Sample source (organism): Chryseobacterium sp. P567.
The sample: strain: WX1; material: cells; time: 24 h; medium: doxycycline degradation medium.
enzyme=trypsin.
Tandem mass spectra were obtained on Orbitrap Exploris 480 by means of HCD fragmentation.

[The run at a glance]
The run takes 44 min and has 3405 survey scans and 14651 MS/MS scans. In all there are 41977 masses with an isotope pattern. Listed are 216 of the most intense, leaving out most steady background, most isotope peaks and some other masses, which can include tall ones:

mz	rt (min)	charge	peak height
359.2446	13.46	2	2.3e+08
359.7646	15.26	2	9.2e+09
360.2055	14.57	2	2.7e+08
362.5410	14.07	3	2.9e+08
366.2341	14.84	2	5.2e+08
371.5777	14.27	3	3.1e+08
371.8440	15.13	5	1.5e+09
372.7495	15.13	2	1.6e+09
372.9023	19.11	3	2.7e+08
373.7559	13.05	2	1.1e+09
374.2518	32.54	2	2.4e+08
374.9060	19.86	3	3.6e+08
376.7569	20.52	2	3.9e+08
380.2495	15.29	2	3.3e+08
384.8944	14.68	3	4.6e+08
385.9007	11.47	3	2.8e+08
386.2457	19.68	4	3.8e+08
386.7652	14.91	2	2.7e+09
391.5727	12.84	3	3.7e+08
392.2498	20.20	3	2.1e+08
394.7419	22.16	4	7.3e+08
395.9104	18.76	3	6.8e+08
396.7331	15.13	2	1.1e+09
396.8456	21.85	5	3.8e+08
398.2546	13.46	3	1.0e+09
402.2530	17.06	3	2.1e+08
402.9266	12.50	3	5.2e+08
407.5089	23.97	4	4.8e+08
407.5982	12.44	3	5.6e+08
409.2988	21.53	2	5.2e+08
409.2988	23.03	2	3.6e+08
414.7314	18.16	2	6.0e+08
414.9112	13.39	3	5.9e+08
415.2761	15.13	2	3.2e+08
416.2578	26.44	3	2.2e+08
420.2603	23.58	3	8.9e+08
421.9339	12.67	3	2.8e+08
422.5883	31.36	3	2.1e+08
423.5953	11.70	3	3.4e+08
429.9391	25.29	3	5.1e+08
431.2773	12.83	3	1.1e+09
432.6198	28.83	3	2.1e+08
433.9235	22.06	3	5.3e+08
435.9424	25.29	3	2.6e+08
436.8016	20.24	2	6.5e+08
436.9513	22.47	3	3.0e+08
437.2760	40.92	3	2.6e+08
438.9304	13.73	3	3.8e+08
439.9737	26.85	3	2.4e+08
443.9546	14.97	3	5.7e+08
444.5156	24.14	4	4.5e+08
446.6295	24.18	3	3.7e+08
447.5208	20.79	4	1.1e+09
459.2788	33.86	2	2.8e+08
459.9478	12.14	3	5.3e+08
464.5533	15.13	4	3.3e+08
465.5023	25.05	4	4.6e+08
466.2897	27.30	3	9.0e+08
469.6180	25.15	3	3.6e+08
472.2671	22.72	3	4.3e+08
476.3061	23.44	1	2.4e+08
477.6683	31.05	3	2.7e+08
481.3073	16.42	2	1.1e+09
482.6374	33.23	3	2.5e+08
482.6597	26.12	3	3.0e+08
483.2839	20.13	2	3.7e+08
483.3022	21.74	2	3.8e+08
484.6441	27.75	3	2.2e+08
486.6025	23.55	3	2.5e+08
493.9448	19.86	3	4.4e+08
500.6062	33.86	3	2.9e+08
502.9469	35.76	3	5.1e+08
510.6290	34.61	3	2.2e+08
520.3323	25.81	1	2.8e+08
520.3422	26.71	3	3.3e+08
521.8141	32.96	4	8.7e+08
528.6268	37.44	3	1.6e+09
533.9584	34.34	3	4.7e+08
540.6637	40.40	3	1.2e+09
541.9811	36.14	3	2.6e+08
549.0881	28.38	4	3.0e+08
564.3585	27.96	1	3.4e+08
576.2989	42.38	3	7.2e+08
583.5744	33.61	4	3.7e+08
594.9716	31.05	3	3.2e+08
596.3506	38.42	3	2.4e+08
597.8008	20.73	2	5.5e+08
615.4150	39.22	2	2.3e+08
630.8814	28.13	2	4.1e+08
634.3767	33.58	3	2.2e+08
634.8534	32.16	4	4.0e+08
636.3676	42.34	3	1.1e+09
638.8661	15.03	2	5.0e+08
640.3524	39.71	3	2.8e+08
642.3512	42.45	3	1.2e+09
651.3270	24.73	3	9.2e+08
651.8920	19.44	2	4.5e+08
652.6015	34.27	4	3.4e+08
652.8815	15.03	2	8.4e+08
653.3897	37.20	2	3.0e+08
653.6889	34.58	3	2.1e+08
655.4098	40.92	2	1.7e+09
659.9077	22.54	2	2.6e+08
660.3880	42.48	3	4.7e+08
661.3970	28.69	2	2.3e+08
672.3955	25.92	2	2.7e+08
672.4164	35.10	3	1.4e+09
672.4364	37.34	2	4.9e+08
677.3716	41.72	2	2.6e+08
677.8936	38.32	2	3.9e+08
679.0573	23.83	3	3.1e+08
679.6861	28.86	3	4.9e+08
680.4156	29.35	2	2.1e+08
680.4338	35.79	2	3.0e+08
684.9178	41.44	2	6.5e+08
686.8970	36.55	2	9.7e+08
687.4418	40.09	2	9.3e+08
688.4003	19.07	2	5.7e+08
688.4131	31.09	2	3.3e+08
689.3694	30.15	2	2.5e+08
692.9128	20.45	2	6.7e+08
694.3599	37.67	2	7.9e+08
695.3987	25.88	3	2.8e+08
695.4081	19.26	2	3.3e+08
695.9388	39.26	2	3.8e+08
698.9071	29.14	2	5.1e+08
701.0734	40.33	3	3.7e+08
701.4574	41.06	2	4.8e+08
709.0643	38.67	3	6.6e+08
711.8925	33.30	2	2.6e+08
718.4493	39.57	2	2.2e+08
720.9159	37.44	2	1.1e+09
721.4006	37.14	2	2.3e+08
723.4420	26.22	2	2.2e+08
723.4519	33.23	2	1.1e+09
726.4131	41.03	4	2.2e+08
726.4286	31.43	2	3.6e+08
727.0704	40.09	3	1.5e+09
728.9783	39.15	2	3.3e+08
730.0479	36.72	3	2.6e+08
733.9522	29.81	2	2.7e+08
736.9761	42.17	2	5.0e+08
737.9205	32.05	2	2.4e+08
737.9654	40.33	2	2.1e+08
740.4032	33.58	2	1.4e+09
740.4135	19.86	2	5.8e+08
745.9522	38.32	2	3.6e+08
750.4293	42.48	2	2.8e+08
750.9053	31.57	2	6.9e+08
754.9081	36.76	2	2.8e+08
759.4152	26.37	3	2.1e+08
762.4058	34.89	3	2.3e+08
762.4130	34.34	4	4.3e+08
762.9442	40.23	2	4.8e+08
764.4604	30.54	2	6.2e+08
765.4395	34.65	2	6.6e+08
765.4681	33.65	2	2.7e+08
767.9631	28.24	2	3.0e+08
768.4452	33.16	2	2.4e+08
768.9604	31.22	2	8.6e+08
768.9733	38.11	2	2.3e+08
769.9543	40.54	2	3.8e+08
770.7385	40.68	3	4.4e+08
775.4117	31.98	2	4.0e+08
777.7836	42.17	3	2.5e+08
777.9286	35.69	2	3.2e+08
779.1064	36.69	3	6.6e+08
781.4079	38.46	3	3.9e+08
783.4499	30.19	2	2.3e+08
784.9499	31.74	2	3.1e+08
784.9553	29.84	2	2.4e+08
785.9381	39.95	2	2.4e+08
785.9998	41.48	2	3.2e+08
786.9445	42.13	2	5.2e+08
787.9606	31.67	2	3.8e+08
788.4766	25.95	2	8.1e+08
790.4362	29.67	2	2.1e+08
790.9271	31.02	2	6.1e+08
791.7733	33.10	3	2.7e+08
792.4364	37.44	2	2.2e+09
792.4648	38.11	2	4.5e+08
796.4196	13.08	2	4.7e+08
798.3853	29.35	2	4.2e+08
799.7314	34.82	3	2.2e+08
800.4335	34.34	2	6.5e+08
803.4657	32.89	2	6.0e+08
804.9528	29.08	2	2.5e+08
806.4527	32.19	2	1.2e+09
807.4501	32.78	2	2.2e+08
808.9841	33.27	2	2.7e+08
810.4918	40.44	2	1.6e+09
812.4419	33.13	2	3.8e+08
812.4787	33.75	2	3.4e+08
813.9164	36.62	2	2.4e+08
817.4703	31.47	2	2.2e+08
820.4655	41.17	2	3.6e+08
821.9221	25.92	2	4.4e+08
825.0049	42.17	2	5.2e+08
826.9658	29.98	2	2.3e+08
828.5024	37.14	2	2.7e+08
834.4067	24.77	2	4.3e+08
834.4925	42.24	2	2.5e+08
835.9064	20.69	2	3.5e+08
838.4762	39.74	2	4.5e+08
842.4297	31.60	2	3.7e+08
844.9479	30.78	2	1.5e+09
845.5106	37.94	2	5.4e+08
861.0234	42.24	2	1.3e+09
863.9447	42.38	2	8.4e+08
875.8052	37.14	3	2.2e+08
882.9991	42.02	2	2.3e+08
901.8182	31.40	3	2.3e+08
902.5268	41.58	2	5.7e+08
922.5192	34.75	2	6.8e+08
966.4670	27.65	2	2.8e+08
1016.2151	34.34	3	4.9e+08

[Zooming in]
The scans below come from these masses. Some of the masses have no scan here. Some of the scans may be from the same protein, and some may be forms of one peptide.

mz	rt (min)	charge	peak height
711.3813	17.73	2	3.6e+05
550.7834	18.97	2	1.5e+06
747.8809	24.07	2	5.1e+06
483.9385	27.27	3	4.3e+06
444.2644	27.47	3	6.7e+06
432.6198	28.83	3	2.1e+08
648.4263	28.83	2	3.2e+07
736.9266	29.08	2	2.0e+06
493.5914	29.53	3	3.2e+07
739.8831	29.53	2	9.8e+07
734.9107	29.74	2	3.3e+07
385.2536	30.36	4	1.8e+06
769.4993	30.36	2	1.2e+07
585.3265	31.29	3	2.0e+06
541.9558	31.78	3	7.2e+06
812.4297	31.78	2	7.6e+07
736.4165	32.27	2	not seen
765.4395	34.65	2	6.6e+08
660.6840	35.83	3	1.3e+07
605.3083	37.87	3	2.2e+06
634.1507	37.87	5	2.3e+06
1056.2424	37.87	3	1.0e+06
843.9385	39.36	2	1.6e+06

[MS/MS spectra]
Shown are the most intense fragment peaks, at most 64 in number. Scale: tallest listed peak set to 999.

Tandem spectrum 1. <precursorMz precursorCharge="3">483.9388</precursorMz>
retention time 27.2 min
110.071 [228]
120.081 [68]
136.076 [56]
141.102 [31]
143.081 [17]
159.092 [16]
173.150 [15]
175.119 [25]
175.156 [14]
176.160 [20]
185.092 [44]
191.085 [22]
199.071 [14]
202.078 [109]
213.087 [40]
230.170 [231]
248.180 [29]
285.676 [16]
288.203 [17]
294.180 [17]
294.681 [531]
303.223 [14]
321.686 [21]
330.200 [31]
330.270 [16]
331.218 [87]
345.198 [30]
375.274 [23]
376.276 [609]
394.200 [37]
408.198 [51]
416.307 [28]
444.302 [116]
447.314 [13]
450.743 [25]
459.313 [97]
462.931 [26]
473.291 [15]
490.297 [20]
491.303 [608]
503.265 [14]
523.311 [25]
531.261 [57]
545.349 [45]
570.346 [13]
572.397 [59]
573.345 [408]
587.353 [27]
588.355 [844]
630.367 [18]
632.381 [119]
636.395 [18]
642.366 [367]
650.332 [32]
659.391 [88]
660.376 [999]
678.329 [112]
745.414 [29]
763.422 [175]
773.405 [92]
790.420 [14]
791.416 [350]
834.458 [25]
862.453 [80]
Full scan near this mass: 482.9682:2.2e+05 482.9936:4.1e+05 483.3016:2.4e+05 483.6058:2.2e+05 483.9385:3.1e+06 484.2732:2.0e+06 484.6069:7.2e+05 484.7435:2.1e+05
Rank 1: (tmt)-TLESMAPDK(tmt)
Probability: 99%
Also possible: -
Matched peaks: y1 = 376.276, y2 = 491.303, y3 = 588.355, y3++ = 294.681, y4 = 659.391, y4++ = 330.200, b1 = 331.218, b2 = 444.302, b3 = 573.345, b4 = 660.376, b5 = 791.416, b6 = 862.453, y2-H2O = 473.291, y3-H2O = 570.346, y3-H2O++ = 285.676, y4-NH3++ = 321.686, b4-H2O = 642.366, b5-H2O = 773.405, a1 = 303.223, a2 = 416.307, a3 = 545.349, a4 = 632.381, a5 = 763.422, a6 = 834.458, PD-CO internal = 185.092, PD internal = 213.087, tag ion = 230.170

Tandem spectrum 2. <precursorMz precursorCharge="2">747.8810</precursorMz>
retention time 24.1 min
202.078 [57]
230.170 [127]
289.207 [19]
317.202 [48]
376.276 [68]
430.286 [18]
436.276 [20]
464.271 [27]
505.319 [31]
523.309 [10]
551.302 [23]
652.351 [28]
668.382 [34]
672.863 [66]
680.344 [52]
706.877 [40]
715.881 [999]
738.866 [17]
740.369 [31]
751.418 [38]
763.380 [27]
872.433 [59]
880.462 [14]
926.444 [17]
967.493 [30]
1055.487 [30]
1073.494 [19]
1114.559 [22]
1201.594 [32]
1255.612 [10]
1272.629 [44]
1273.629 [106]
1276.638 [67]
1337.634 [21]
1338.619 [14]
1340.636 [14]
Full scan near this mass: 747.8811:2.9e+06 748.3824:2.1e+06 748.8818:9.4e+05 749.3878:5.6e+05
Rank 1: (tmt)-SFSEM(ox)YEK(tmt)
Probability: 99%
Also possible: -
Matched peaks: y1 = 376.276, y2 = 505.319, y3 = 668.382, b1 = 317.202, b2 = 464.271, b3 = 551.302, b4 = 680.344, y4-CH4SO = 751.418, y5-CH4SO = 880.462, y5-H2O = 926.444, y6-CH4SO = 967.493, y7-CH4SO = 1114.559, b5-CH4SO = 763.380, b7-CH4SO = 1055.487, a1 = 289.207, a2 = 436.276, a3 = 523.309, a4 = 652.351, parent-CH4SO++ = 715.881, tag ion = 230.170

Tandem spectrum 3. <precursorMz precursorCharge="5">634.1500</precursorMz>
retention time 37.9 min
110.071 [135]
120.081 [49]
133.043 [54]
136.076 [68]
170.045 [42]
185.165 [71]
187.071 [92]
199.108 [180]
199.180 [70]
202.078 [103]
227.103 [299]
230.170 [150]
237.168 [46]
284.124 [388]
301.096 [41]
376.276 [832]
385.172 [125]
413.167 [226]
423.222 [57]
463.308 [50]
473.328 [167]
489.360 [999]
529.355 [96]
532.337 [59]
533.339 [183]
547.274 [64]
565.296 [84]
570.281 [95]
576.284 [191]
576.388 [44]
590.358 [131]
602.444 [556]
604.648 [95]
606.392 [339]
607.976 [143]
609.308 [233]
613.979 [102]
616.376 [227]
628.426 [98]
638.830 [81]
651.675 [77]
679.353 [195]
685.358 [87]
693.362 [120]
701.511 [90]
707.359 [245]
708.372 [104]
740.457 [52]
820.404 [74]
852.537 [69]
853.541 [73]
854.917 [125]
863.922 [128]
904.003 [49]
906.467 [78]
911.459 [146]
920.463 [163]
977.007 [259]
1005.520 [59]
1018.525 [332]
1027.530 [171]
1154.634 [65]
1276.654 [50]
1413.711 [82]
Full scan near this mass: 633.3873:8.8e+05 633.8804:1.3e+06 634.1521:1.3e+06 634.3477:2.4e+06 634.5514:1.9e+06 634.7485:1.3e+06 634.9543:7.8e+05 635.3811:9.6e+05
Rank 1: (tmt)-TYDVHGVQFHPESILTPEGEVIIK(tmt)
Probability: 99%
Also possible: -
Matched peaks: y1 = 376.276, y2 = 489.360, y3 = 602.444, y4 = 701.511, b3 = 609.308, b4 = 708.372, b5++ = 423.222, b8++ = 565.296, b9 = 1276.654, b9++ = 638.830, b10 = 1413.711, b10++ = 707.359, b12++ = 820.404, b12+++ = 547.274, b13++ = 863.922, b13+++ = 576.284, b14++ = 920.463, b14+++ = 613.979, b15++ = 977.007, b15+++ = 651.675, b16++ = 1027.530, b16+++ = 685.358, b13-H2O++ = 854.917, b14-H2O++ = 911.459, b16-H2O++ = 1018.525, EG internal = 187.071, TP internal = 199.108, PE internal = 227.103, PEG internal = 284.124, TPEG internal = 385.172, PEGE internal = 413.167, imm. H = 110.071, imm. F = 120.081, imm. Y = 136.076, tag ion = 230.170

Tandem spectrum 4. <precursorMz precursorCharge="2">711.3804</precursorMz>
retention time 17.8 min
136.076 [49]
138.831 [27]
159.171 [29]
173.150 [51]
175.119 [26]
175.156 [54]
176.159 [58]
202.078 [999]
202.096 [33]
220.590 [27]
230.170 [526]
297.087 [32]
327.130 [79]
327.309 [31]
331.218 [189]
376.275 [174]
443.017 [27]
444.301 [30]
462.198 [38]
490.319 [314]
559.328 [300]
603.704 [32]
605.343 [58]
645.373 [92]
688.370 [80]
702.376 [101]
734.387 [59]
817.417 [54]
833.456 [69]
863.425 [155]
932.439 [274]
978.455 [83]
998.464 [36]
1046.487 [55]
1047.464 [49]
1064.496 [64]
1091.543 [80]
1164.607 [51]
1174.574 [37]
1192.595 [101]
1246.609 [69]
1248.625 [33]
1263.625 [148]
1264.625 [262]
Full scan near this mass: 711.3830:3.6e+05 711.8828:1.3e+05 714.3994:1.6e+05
Rank 1: (tmt)-TLDEEN(deam)NK(tmt)
Probability: 99%
Also possible: -
Matched peaks: y1 = 376.275, y2 = 490.319, y3 = 605.343, y4 = 734.387, y5 = 863.425, y6 = 978.455, y7 = 1091.543, b1 = 331.218, b2 = 444.301, b3 = 559.328, b4 = 688.370, b5 = 817.417, b6 = 932.439, b7 = 1046.487, parent-H2O++ = 702.376, tag ion = 230.170

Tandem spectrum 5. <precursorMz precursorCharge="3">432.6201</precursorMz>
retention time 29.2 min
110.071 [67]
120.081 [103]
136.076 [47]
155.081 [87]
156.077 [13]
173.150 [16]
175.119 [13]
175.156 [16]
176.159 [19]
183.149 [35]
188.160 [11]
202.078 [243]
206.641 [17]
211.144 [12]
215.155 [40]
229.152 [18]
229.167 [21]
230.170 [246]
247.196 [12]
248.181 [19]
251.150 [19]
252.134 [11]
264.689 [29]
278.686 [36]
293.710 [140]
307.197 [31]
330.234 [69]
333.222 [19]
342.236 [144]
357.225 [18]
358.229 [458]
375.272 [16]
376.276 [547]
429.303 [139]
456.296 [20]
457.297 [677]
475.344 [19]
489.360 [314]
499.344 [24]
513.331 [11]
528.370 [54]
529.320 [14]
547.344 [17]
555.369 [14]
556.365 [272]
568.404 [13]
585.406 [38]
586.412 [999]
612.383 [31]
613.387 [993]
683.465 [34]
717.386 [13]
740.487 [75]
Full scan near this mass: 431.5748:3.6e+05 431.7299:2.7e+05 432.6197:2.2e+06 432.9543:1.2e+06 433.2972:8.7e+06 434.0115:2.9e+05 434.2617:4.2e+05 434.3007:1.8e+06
Rank 1: (tmt)-QVVGPPLK(tmt)
Probability: 99%
Also possible: -
Matched peaks: y1 = 376.276, y2 = 489.360, y3 = 586.412, y3++ = 293.710, y4 = 683.465, y4++ = 342.236, y5 = 740.487, b1 = 358.229, b2 = 457.297, b3 = 556.365, b4 = 613.387, y3-H2O = 568.404, a1 = 330.234, a2 = 429.303, a3 = 528.370, GP internal = 155.081, PL-CO internal = 183.149, PL internal = 211.144, GPP internal = 252.134, tag ion = 230.170

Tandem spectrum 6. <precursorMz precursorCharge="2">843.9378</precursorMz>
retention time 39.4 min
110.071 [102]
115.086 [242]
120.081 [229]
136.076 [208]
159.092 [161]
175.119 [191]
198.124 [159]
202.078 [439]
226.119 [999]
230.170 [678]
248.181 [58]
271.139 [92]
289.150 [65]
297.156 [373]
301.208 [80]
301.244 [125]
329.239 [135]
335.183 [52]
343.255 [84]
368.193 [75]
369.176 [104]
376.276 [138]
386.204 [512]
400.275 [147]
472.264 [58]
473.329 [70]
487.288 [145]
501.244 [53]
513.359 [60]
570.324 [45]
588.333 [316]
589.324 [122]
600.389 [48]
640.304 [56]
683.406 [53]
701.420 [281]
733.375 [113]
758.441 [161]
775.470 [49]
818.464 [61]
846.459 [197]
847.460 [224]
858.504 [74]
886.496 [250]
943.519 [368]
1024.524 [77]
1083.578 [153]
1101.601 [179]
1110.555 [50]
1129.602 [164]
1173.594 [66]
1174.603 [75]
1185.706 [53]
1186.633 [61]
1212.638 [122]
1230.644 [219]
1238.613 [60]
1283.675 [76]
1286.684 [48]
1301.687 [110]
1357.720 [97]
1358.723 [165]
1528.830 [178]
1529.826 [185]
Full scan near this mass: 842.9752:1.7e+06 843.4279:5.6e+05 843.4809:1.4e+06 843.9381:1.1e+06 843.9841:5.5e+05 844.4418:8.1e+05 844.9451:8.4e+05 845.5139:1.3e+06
Rank 1: (tmt)-AWTIGQGWTAPQAA
Probability: 90%
Also possible: -
Matched peaks: y3 = 289.150, y4 = 386.204, b1 = 301.208, b2 = 487.288, b3 = 588.333, b4 = 701.420, b5 = 758.441, b6 = 886.496, b7 = 943.519, b8 = 1129.602, b9 = 1230.644, b10 = 1301.687, y3-H2O = 271.139, y4-H2O = 368.193, y4-NH3 = 369.176, b3-H2O = 570.324, b4-H2O = 683.406, b9-H2O = 1212.638, b10-H2O = 1283.675, a6 = 858.504, a8 = 1101.601, APQ internal = 297.156, imm. W = 159.092, tag ion = 230.170

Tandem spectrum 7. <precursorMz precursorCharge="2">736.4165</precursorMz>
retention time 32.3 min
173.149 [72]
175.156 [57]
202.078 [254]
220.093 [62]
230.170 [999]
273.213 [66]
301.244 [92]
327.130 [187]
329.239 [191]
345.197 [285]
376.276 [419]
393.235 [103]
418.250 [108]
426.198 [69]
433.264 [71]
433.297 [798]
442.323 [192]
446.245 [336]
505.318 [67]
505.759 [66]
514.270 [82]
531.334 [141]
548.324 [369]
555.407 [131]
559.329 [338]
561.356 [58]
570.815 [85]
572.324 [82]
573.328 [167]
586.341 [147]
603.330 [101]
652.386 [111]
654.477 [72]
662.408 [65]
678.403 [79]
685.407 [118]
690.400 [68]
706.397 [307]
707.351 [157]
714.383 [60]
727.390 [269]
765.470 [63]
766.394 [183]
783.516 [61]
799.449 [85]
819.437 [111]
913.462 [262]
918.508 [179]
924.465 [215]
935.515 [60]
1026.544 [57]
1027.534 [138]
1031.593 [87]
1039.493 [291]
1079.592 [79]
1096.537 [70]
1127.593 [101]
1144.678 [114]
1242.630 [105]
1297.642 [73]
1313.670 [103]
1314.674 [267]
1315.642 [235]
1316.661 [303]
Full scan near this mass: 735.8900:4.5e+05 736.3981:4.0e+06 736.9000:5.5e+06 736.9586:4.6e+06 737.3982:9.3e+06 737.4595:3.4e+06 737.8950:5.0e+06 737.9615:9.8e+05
Rank 1: (tmt)-YANEIFEK(tmt)
Probability: 90%
Also possible: -
Matched peaks: y1 = 376.276, y2 = 505.318, y3 = 652.386, y4 = 765.470, y7 = 1079.592, b1 = 393.235, b4 = 707.351, tag ion = 230.170

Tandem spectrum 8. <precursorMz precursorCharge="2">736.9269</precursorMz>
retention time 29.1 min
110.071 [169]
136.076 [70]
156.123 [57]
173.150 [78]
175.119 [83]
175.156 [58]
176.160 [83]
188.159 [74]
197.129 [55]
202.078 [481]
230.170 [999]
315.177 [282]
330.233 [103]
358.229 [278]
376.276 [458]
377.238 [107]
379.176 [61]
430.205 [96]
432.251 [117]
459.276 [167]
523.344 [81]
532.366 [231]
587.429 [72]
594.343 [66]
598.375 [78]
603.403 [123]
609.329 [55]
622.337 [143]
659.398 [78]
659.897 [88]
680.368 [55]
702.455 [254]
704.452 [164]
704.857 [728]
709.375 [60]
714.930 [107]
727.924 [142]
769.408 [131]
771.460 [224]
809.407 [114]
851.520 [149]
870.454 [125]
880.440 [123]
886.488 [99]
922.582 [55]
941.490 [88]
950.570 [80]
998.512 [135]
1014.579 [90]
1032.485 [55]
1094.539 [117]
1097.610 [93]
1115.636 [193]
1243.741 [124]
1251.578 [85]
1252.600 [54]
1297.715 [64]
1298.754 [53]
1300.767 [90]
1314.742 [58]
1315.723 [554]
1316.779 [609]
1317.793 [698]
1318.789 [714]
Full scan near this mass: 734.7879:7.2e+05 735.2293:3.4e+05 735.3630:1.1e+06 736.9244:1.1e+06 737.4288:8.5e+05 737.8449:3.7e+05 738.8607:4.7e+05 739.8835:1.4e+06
Rank 1: (tmt)-QTYFTAGVK(tmt)
Probability: 99%
Also possible: -
Matched peaks: y1 = 376.276, y3 = 532.366, y4 = 603.403, y5 = 704.452, y6 = 851.520, y7 = 1014.579, y8 = 1115.636, b1 = 358.229, b2 = 459.276, b3 = 622.337, b4 = 769.408, b5 = 870.454, b6 = 941.490, b7 = 998.512, y8-H2O = 1097.610, a1 = 330.233, a3 = 594.343, parent-H2O++ = 727.924, imm. Y = 136.076, tag ion = 230.170

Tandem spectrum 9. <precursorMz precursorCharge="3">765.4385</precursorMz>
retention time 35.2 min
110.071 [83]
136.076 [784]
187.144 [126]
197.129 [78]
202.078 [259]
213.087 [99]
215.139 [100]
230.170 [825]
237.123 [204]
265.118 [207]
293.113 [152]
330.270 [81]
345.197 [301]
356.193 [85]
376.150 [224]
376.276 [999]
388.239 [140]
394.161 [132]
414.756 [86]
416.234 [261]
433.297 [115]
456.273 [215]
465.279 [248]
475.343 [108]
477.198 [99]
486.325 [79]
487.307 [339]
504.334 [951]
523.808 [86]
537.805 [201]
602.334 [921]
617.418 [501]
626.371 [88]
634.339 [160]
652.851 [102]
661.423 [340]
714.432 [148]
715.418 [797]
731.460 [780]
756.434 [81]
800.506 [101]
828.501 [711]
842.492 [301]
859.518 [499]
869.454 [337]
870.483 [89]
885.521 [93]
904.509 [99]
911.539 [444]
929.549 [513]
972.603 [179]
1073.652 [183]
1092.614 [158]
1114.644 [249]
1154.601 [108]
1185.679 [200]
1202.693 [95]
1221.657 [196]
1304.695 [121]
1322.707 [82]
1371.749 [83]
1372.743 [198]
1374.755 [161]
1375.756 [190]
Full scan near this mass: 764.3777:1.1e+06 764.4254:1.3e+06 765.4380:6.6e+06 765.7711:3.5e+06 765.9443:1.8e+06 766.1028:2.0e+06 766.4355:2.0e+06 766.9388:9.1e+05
Rank 1: K(tmt)EDILTYETLQNLQK(tmt)
Probability: 98%
Also possible: -
Matched peaks: y1 = 376.276, y2 = 504.334, y3 = 617.418, y4 = 731.460, y5 = 859.518, y6 = 972.603, y7 = 1073.652, y8 = 1202.693, y13++ = 904.509, b2 = 487.307, b3 = 602.334, b4 = 715.418, b5 = 828.501, b5++ = 414.756, b6 = 929.549, b6++ = 465.279, b7 = 1092.614, b8 = 1221.657, b9 = 1322.707, y2-H2O = 486.325, y4-NH3 = 714.432, y5-NH3 = 842.492, b6-H2O = 911.539, b6-H2O++ = 456.273, b7-H2O++ = 537.805, b9-H2O = 1304.695, b9-H2O++ = 652.851, a1 = 330.270, a5 = 800.506, LT-CO internal = 187.144, LT-H2O internal = 197.129, LT internal = 215.139, TY-CO internal = 237.123, TY internal = 265.118, YE internal = 293.113, LQN internal = 356.193, TYE-H2O internal = 376.150, TYE internal = 394.161, imm. Y = 136.076, tag ion = 230.170

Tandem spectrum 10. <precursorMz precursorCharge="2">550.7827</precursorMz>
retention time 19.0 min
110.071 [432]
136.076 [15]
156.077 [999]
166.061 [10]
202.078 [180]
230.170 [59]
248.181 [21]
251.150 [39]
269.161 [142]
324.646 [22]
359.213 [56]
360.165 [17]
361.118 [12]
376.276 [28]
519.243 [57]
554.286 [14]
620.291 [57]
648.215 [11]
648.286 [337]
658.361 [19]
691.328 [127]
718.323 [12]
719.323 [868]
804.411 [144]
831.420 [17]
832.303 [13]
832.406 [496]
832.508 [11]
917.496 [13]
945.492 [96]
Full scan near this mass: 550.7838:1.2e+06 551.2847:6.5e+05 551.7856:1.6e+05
Rank 1: (tmt)-EC(cam)EAIIH
Probability: 99%
Also possible: -
Matched peaks: y1 = 156.077, y2 = 269.161, b1 = 359.213, b2 = 519.243, b3 = 648.286, b4 = 719.323, b5 = 832.406, b6 = 945.492, y2-H2O = 251.150, a3 = 620.291, a4 = 691.328, a5 = 804.411, a6 = 917.496, C(cam)EA internal = 361.118, imm. H = 110.071, tag ion = 230.170

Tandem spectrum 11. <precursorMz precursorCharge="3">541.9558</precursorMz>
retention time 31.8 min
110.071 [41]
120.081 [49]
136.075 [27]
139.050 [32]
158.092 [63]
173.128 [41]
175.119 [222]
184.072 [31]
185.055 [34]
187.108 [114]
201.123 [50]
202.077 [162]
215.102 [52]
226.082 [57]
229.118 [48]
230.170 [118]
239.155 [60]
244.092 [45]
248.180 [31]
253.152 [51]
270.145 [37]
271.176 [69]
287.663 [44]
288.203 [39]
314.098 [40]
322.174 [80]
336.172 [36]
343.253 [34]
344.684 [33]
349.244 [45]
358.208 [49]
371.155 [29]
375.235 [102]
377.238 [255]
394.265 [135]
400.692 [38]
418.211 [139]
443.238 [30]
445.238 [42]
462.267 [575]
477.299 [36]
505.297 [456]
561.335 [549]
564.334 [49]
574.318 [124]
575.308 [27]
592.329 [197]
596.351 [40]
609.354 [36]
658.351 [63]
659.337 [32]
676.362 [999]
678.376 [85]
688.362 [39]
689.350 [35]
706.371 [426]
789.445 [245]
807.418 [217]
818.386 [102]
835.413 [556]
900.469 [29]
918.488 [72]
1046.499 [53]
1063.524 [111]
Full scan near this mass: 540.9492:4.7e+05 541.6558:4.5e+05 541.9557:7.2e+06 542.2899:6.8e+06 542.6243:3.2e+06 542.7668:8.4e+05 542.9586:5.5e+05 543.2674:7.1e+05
Rank 1: (tmt)-FQSNELDVSSLR
Probability: 99%
Also possible: -
Matched peaks: y1 = 175.119, y2 = 288.203, y3 = 375.235, y4 = 462.267, y5 = 561.335, y6 = 676.362, y7 = 789.445, y8 = 918.488, b1 = 377.238, b2 = 505.297, b3 = 592.329, b4 = 706.371, b5 = 835.413, b7 = 1063.524, y1-NH3 = 158.092, y2-NH3 = 271.176, y3-NH3 = 358.208, y4-NH3 = 445.238, y6-H2O = 658.351, y6-NH3 = 659.337, y8-H2O = 900.469, b3-H2O = 574.318, b3-NH3 = 575.308, b4-H2O = 688.362, b4-NH3 = 689.350, b5-NH3 = 818.386, b7-NH3 = 1046.499, a1 = 349.244, a2 = 477.299, a3 = 564.334, a4 = 678.376, a5 = 807.418, SL-CO internal = 173.128, VS internal = 187.108, SL internal = 201.123, DV internal = 215.102, NE-H2O internal = 226.082, LD internal = 229.118, NE internal = 244.092, imm. F = 120.081, tag ion = 230.170

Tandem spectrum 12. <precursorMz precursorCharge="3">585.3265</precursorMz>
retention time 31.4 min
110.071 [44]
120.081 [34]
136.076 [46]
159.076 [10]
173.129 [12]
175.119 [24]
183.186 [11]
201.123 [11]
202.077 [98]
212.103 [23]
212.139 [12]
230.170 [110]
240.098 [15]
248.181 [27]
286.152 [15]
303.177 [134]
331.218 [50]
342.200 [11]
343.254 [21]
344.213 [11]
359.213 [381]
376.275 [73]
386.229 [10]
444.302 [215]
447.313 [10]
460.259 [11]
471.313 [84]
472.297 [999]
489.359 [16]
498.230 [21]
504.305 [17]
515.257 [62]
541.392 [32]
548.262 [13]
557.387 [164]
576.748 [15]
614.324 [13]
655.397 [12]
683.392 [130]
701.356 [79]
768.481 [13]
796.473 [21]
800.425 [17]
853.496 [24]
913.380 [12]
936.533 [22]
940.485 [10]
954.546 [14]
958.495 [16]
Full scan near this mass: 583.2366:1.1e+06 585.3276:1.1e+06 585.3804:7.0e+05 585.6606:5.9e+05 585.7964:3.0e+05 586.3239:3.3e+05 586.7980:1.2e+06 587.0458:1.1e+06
Rank 1: (tmt)-IEPNLGTVSVPDQR
Probability: 99%
Also possible: -
Matched peaks: y1 = 175.119, y2 = 303.177, y4 = 515.257, y5 = 614.324, y6 = 701.356, y7 = 800.425, y9 = 958.495, b1 = 343.254, b2 = 472.297, b4 = 683.392, b5 = 796.473, b6 = 853.496, b7 = 954.546, y2-NH3 = 286.152, y4-NH3 = 498.230, y9-H2O = 940.485, b7-H2O = 936.533, a2 = 444.302, a4 = 655.397, a5 = 768.481, GT internal = 159.076, TV-CO internal = 173.129, TV internal = 201.123, PN internal = 212.103, tag ion = 230.170

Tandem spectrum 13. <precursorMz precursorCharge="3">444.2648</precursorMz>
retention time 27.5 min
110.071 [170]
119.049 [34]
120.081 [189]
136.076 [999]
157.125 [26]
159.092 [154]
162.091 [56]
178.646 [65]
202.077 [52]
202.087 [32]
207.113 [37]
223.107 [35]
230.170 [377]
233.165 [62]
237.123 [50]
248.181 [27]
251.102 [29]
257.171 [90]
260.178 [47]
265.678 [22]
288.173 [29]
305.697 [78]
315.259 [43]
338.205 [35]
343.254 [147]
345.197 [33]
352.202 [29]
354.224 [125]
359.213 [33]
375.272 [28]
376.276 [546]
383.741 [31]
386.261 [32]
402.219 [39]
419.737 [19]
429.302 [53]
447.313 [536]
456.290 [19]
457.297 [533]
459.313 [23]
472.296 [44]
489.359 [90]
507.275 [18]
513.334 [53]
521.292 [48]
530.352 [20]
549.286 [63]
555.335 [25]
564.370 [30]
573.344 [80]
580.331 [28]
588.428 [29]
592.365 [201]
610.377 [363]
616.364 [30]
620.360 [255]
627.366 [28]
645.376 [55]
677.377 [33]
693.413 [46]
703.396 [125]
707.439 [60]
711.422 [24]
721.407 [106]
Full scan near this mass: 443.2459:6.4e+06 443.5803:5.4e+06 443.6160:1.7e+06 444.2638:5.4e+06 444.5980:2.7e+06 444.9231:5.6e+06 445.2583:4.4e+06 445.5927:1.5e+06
Rank 1: (tmt)-LNYTYAK(tmt)
Probability: 99%
Also possible: -
Matched peaks: y1 = 376.276, y2 = 447.313, y3 = 610.377, y4 = 711.422, b1 = 343.254, b2 = 457.297, b3 = 620.360, b4 = 721.407, y4-H2O = 693.413, b4-H2O = 703.396, a1 = 315.259, a2 = 429.302, a3 = 592.365, imm. Y = 136.076, tag ion = 230.170

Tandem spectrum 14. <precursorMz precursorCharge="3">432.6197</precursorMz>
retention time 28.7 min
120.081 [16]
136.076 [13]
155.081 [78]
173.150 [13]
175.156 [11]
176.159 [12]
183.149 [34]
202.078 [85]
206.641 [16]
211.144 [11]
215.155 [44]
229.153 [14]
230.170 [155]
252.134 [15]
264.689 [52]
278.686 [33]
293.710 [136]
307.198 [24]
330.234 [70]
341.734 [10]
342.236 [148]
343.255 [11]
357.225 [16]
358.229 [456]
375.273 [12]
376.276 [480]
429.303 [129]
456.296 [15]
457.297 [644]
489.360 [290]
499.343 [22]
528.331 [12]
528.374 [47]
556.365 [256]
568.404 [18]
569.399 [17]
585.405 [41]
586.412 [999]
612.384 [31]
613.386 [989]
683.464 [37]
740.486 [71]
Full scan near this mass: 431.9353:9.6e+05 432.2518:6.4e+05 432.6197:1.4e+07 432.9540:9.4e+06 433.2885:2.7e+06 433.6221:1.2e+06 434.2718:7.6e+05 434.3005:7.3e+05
The same precursor as scan 5. Shared peaks include that scan's b4, y1, y2, y3, y3++, y4, y4++ and y5.
Rank 1: (tmt)-QVVGPPLK(tmt)
Probability: 99%
Also possible: -
Matched peaks: y1 = 376.276, y2 = 489.360, y3 = 586.412, y3++ = 293.710, y4 = 683.464, y4++ = 342.236, y5 = 740.486, b1 = 358.229, b2 = 457.297, b3 = 556.365, b4 = 613.386, y3-H2O = 568.404, a1 = 330.234, a2 = 429.303, a3 = 528.374, GP internal = 155.081, PL-CO internal = 183.149, PL internal = 211.144, GPP internal = 252.134, tag ion = 230.170

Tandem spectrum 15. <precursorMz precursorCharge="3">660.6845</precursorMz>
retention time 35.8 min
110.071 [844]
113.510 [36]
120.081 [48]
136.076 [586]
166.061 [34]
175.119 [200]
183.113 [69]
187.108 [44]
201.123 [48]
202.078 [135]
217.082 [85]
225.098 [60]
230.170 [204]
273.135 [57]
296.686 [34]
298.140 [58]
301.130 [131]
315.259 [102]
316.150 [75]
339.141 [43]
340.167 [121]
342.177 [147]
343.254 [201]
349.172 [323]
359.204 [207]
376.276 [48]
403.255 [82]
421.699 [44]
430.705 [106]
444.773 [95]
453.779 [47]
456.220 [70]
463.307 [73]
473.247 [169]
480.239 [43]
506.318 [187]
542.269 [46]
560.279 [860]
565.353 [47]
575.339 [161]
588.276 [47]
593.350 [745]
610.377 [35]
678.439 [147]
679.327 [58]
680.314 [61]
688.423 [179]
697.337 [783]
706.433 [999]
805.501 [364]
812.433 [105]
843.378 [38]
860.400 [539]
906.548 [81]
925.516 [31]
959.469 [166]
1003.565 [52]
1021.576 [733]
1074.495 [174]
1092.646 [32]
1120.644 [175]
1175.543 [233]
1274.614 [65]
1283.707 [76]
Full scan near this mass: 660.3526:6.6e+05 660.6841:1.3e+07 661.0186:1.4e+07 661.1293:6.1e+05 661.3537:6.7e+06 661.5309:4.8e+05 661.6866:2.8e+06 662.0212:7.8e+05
Rank 1: (tmt)-IYSIVTDVYHSNPSR
Probability: 99%
Also possible: -
Matched peaks: y1 = 175.119, y3 = 359.204, y4 = 473.247, y5 = 560.279, y6 = 697.337, y6++ = 349.172, y7 = 860.400, y7++ = 430.705, y8 = 959.469, y8++ = 480.239, y9 = 1074.495, y10 = 1175.543, y10++ = 588.276, y11 = 1274.614, b1 = 343.254, b2 = 506.318, b3 = 593.350, b4 = 706.433, b5 = 805.501, b6 = 906.548, b7 = 1021.576, b8 = 1120.644, b9 = 1283.707, y3-NH3 = 342.177, y4-NH3 = 456.220, y5-H2O = 542.269, y6-H2O = 679.327, y6-NH3 = 680.314, y6-H2O++ = 340.167, y7-NH3 = 843.378, y7-H2O++ = 421.699, b3-H2O = 575.339, b4-H2O = 688.423, b7-H2O = 1003.565, a1 = 315.259, a3 = 565.353, a4 = 678.439, a8 = 1092.646, SI-H2O internal = 183.113, SI internal = 201.123, TD internal = 217.082, HS internal = 225.098, YH-CO internal = 273.135, VTD-H2O internal = 298.140, YH internal = 301.130, VTD internal = 316.150, HSN internal = 339.141, imm. H = 110.071, imm. Y = 136.076, tag ion = 230.170

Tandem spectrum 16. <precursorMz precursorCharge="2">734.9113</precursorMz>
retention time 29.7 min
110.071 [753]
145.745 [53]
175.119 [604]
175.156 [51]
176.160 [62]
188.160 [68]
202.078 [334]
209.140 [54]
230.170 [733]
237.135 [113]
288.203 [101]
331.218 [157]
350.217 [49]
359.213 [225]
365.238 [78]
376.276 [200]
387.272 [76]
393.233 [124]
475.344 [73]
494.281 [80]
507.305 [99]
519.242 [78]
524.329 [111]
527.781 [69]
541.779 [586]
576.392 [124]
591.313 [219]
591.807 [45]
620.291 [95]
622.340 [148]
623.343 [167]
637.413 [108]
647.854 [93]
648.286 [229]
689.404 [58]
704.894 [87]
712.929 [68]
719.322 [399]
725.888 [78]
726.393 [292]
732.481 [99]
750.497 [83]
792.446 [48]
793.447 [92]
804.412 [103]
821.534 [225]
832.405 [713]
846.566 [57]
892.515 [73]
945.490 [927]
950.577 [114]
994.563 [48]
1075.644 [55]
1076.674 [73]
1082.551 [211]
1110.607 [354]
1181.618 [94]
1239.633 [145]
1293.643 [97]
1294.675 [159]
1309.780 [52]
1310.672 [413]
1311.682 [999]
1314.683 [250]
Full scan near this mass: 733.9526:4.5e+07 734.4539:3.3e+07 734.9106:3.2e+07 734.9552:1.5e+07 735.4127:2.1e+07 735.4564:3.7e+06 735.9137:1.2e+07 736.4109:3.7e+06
Relative to scan 10, the neutral mass is about 368.26 Da heavier. Shared peaks include that scan's b1, b2, b3, b4, b5 and b6. Shifted by that mass: that scan's y1 to 524.329 (y4 here), y2 to 637.413 (y5 here).
Rank 1: (tmt)-EC(cam)EAIIHVLR
Probability: 99%
Also possible: -
Matched peaks: y1 = 175.119, y2 = 288.203, y3 = 387.272, y4 = 524.329, y5 = 637.413, y6 = 750.497, y7 = 821.534, y8 = 950.577, y9 = 1110.607, b1 = 359.213, b2 = 519.242, b3 = 648.286, b4 = 719.322, b5 = 832.405, b6 = 945.490, b7 = 1082.551, b7++ = 541.779, b8 = 1181.618, b8++ = 591.313, b9++ = 647.854, y4-NH3 = 507.305, a1 = 331.218, a3 = 620.291, a5 = 804.412, parent-NH3++ = 726.393, HV-CO internal = 209.140, HV internal = 237.135, IHV internal = 350.217, imm. H = 110.071, tag ion = 230.170

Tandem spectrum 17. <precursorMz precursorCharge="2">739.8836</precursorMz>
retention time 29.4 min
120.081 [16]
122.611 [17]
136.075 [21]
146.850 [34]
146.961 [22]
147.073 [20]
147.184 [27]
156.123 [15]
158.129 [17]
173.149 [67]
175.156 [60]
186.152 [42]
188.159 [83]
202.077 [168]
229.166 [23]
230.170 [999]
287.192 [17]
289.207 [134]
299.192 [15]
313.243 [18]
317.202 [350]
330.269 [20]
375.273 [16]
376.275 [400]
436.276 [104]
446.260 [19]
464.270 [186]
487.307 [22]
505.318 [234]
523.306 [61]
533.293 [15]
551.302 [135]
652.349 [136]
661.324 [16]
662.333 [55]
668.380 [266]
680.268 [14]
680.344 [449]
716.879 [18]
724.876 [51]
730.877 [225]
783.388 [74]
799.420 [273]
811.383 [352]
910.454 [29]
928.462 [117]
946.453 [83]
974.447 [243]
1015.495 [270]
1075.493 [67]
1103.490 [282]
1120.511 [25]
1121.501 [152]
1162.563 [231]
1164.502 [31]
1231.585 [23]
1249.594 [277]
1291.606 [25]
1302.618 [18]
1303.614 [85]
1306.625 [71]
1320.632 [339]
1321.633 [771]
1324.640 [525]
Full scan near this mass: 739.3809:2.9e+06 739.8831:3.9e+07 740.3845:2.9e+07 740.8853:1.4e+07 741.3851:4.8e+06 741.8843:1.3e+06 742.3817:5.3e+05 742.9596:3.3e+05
Against scan 2, the neutral mass is about 15.99 Da lighter. The peaks in common include scan 2's b1, b2, b3, b4, y1, y2 and y3.
Rank 1: (tmt)-SFSEMYEK(tmt)
Probability: 99%
Also possible: -
Matched peaks: y1 = 376.275, y2 = 505.318, y3 = 668.380, y4 = 799.420, y5 = 928.462, y6 = 1015.495, y7 = 1162.563, b1 = 317.202, b2 = 464.270, b3 = 551.302, b4 = 680.344, b5 = 811.383, b6 = 974.447, b7 = 1103.490, y2-H2O = 487.307, y5-H2O = 910.454, b2-H2O = 446.260, b3-H2O = 533.293, b4-H2O = 662.333, a1 = 289.207, a2 = 436.276, a3 = 523.306, a4 = 652.349, a5 = 783.388, a6 = 946.453, a7 = 1075.493, parent-H2O++ = 730.877, imm. F = 120.081, imm. Y = 136.075, tag ion = 230.170

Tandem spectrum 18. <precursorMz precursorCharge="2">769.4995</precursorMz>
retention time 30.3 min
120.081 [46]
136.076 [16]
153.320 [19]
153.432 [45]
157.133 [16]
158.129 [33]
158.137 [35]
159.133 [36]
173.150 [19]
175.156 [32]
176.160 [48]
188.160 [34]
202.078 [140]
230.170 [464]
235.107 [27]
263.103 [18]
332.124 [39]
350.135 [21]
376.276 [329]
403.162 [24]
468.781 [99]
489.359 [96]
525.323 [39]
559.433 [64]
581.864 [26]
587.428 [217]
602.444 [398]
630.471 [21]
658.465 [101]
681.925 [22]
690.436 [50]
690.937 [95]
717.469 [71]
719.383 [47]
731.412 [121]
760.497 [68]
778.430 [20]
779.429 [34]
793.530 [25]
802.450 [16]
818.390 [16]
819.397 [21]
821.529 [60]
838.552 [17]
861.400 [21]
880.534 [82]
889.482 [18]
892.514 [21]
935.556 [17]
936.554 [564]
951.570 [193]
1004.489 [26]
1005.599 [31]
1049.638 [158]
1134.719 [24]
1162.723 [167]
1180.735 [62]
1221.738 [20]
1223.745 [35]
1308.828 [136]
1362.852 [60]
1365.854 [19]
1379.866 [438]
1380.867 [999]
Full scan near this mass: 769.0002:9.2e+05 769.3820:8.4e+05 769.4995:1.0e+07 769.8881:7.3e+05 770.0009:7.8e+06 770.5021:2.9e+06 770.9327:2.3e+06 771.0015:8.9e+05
Rank 1: (tmt)-K(tmt)AYDLLK(tmt)
Probability: 99%
Also possible: -
Matched peaks: y1 = 376.276, y2 = 489.359, y3 = 602.444, y4 = 717.469, y5 = 880.534, y6 = 951.570, b1 = 587.428, b2 = 658.465, b3 = 821.529, b4 = 936.554, b4++ = 468.781, b5 = 1049.638, b5++ = 525.323, b6 = 1162.723, b6++ = 581.864, a1 = 559.433, a2 = 630.471, a3 = 793.530, parent-H2O++ = 760.497, AY internal = 235.107, AYD internal = 350.135, imm. Y = 136.076, tag ion = 230.170

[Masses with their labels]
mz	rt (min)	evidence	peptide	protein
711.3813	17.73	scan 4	(tmt)-TLDEEN(deam)NK(tmt)	Bifunctional (P)ppGpp synthetase/guanosine-3',5'-bis(Diphosphate) 3'-pyrophosphohydrolase (A0A411DM37)
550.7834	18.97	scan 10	(tmt)-EC(cam)EAIIH	ychF
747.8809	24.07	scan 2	(tmt)-SFSEM(ox)YEK(tmt)	C-type cytochrome (A0A411DRN9)
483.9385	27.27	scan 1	(tmt)-TLESMAPDK(tmt)	Bifunctional (P)ppGpp synthetase/guanosine-3',5'-bis(Diphosphate) 3'-pyrophosphohydrolase (A0A411DM37)
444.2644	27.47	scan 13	(tmt)-LNYTYAK(tmt)	Bifunctional (P)ppGpp synthetase/guanosine-3',5'-bis(Diphosphate) 3'-pyrophosphohydrolase (A0A411DM37)
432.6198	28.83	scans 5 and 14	(tmt)-QVVGPPLK(tmt)	C-type cytochrome (A0A411DRN9)
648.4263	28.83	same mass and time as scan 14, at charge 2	(tmt)-QVVGPPLK(tmt)	C-type cytochrome (A0A411DRN9)
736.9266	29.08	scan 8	(tmt)-QTYFTAGVK(tmt)	ychF
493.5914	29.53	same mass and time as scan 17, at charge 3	(tmt)-SFSEMYEK(tmt)	C-type cytochrome (A0A411DRN9)
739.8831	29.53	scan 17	(tmt)-SFSEMYEK(tmt)	C-type cytochrome (A0A411DRN9)
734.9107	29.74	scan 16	(tmt)-EC(cam)EAIIHVLR	ychF
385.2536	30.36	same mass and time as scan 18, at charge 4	(tmt)-K(tmt)AYDLLK(tmt)	ychF
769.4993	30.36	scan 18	(tmt)-K(tmt)AYDLLK(tmt)	ychF
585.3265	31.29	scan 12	(tmt)-IEPNLGTVSVPDQR	ychF
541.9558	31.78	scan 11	(tmt)-FQSNELDVSSLR	Bifunctional (P)ppGpp synthetase/guanosine-3',5'-bis(Diphosphate) 3'-pyrophosphohydrolase (A0A411DM37)
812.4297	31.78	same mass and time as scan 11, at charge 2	(tmt)-FQSNELDVSSLR	Bifunctional (P)ppGpp synthetase/guanosine-3',5'-bis(Diphosphate) 3'-pyrophosphohydrolase (A0A411DM37)
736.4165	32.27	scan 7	(tmt)-YANEIFEK(tmt)	C-type cytochrome (A0A411DRN9)
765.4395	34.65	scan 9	K(tmt)EDILTYETLQNLQK(tmt)	ychF
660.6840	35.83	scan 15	(tmt)-IYSIVTDVYHSNPSR	Bifunctional (P)ppGpp synthetase/guanosine-3',5'-bis(Diphosphate) 3'-pyrophosphohydrolase (A0A411DM37)
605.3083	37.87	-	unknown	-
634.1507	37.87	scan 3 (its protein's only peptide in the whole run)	(tmt)-TYDVHGVQFHPESILTPEGEVIIK(tmt)	Aminodeoxychorismate/anthranilate synthase component II (A0A411DLZ9) (rests on one peptide)
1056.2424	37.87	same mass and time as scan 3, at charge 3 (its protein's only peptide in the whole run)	(tmt)-TYDVHGVQFHPESILTPEGEVIIK(tmt)	Aminodeoxychorismate/anthranilate synthase component II (A0A411DLZ9) (rests on one peptide)
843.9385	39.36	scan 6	(tmt)-AWTIGQGWTAPQAA	ychF

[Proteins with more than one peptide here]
- Scans 1, 4, 11, 13 and 15: 5 peptides of Bifunctional (P)ppGpp synthetase/guanosine-3',5'-bis(Diphosphate) 3'-pyrophosphohydrolase (EU348_09635, A0A411DM37, Chryseobacterium indologenes). These scans cover residues 26-33, 158-166, 293-307, 542-553 and 599-605 of its 736 residues.
- Scans 2, 5, 7, 14 and 17: 3 peptides of C-type cytochrome (EU348_18220, A0A411DRN9, Chryseobacterium indologenes). These scans cover residues 52-59, 93-100 and 197-204 of its 452 residues.
- Scans 6, 8, 9, 10, 12, 16 and 18: 7 peptides of Ribosome-binding ATPase YchF (ychF, A0A411DMJ1, Chryseobacterium indologenes). These scans cover residues 35-48, 94-103, 154-168, 272-278, 280-288 and 292-305 of its 363 residues.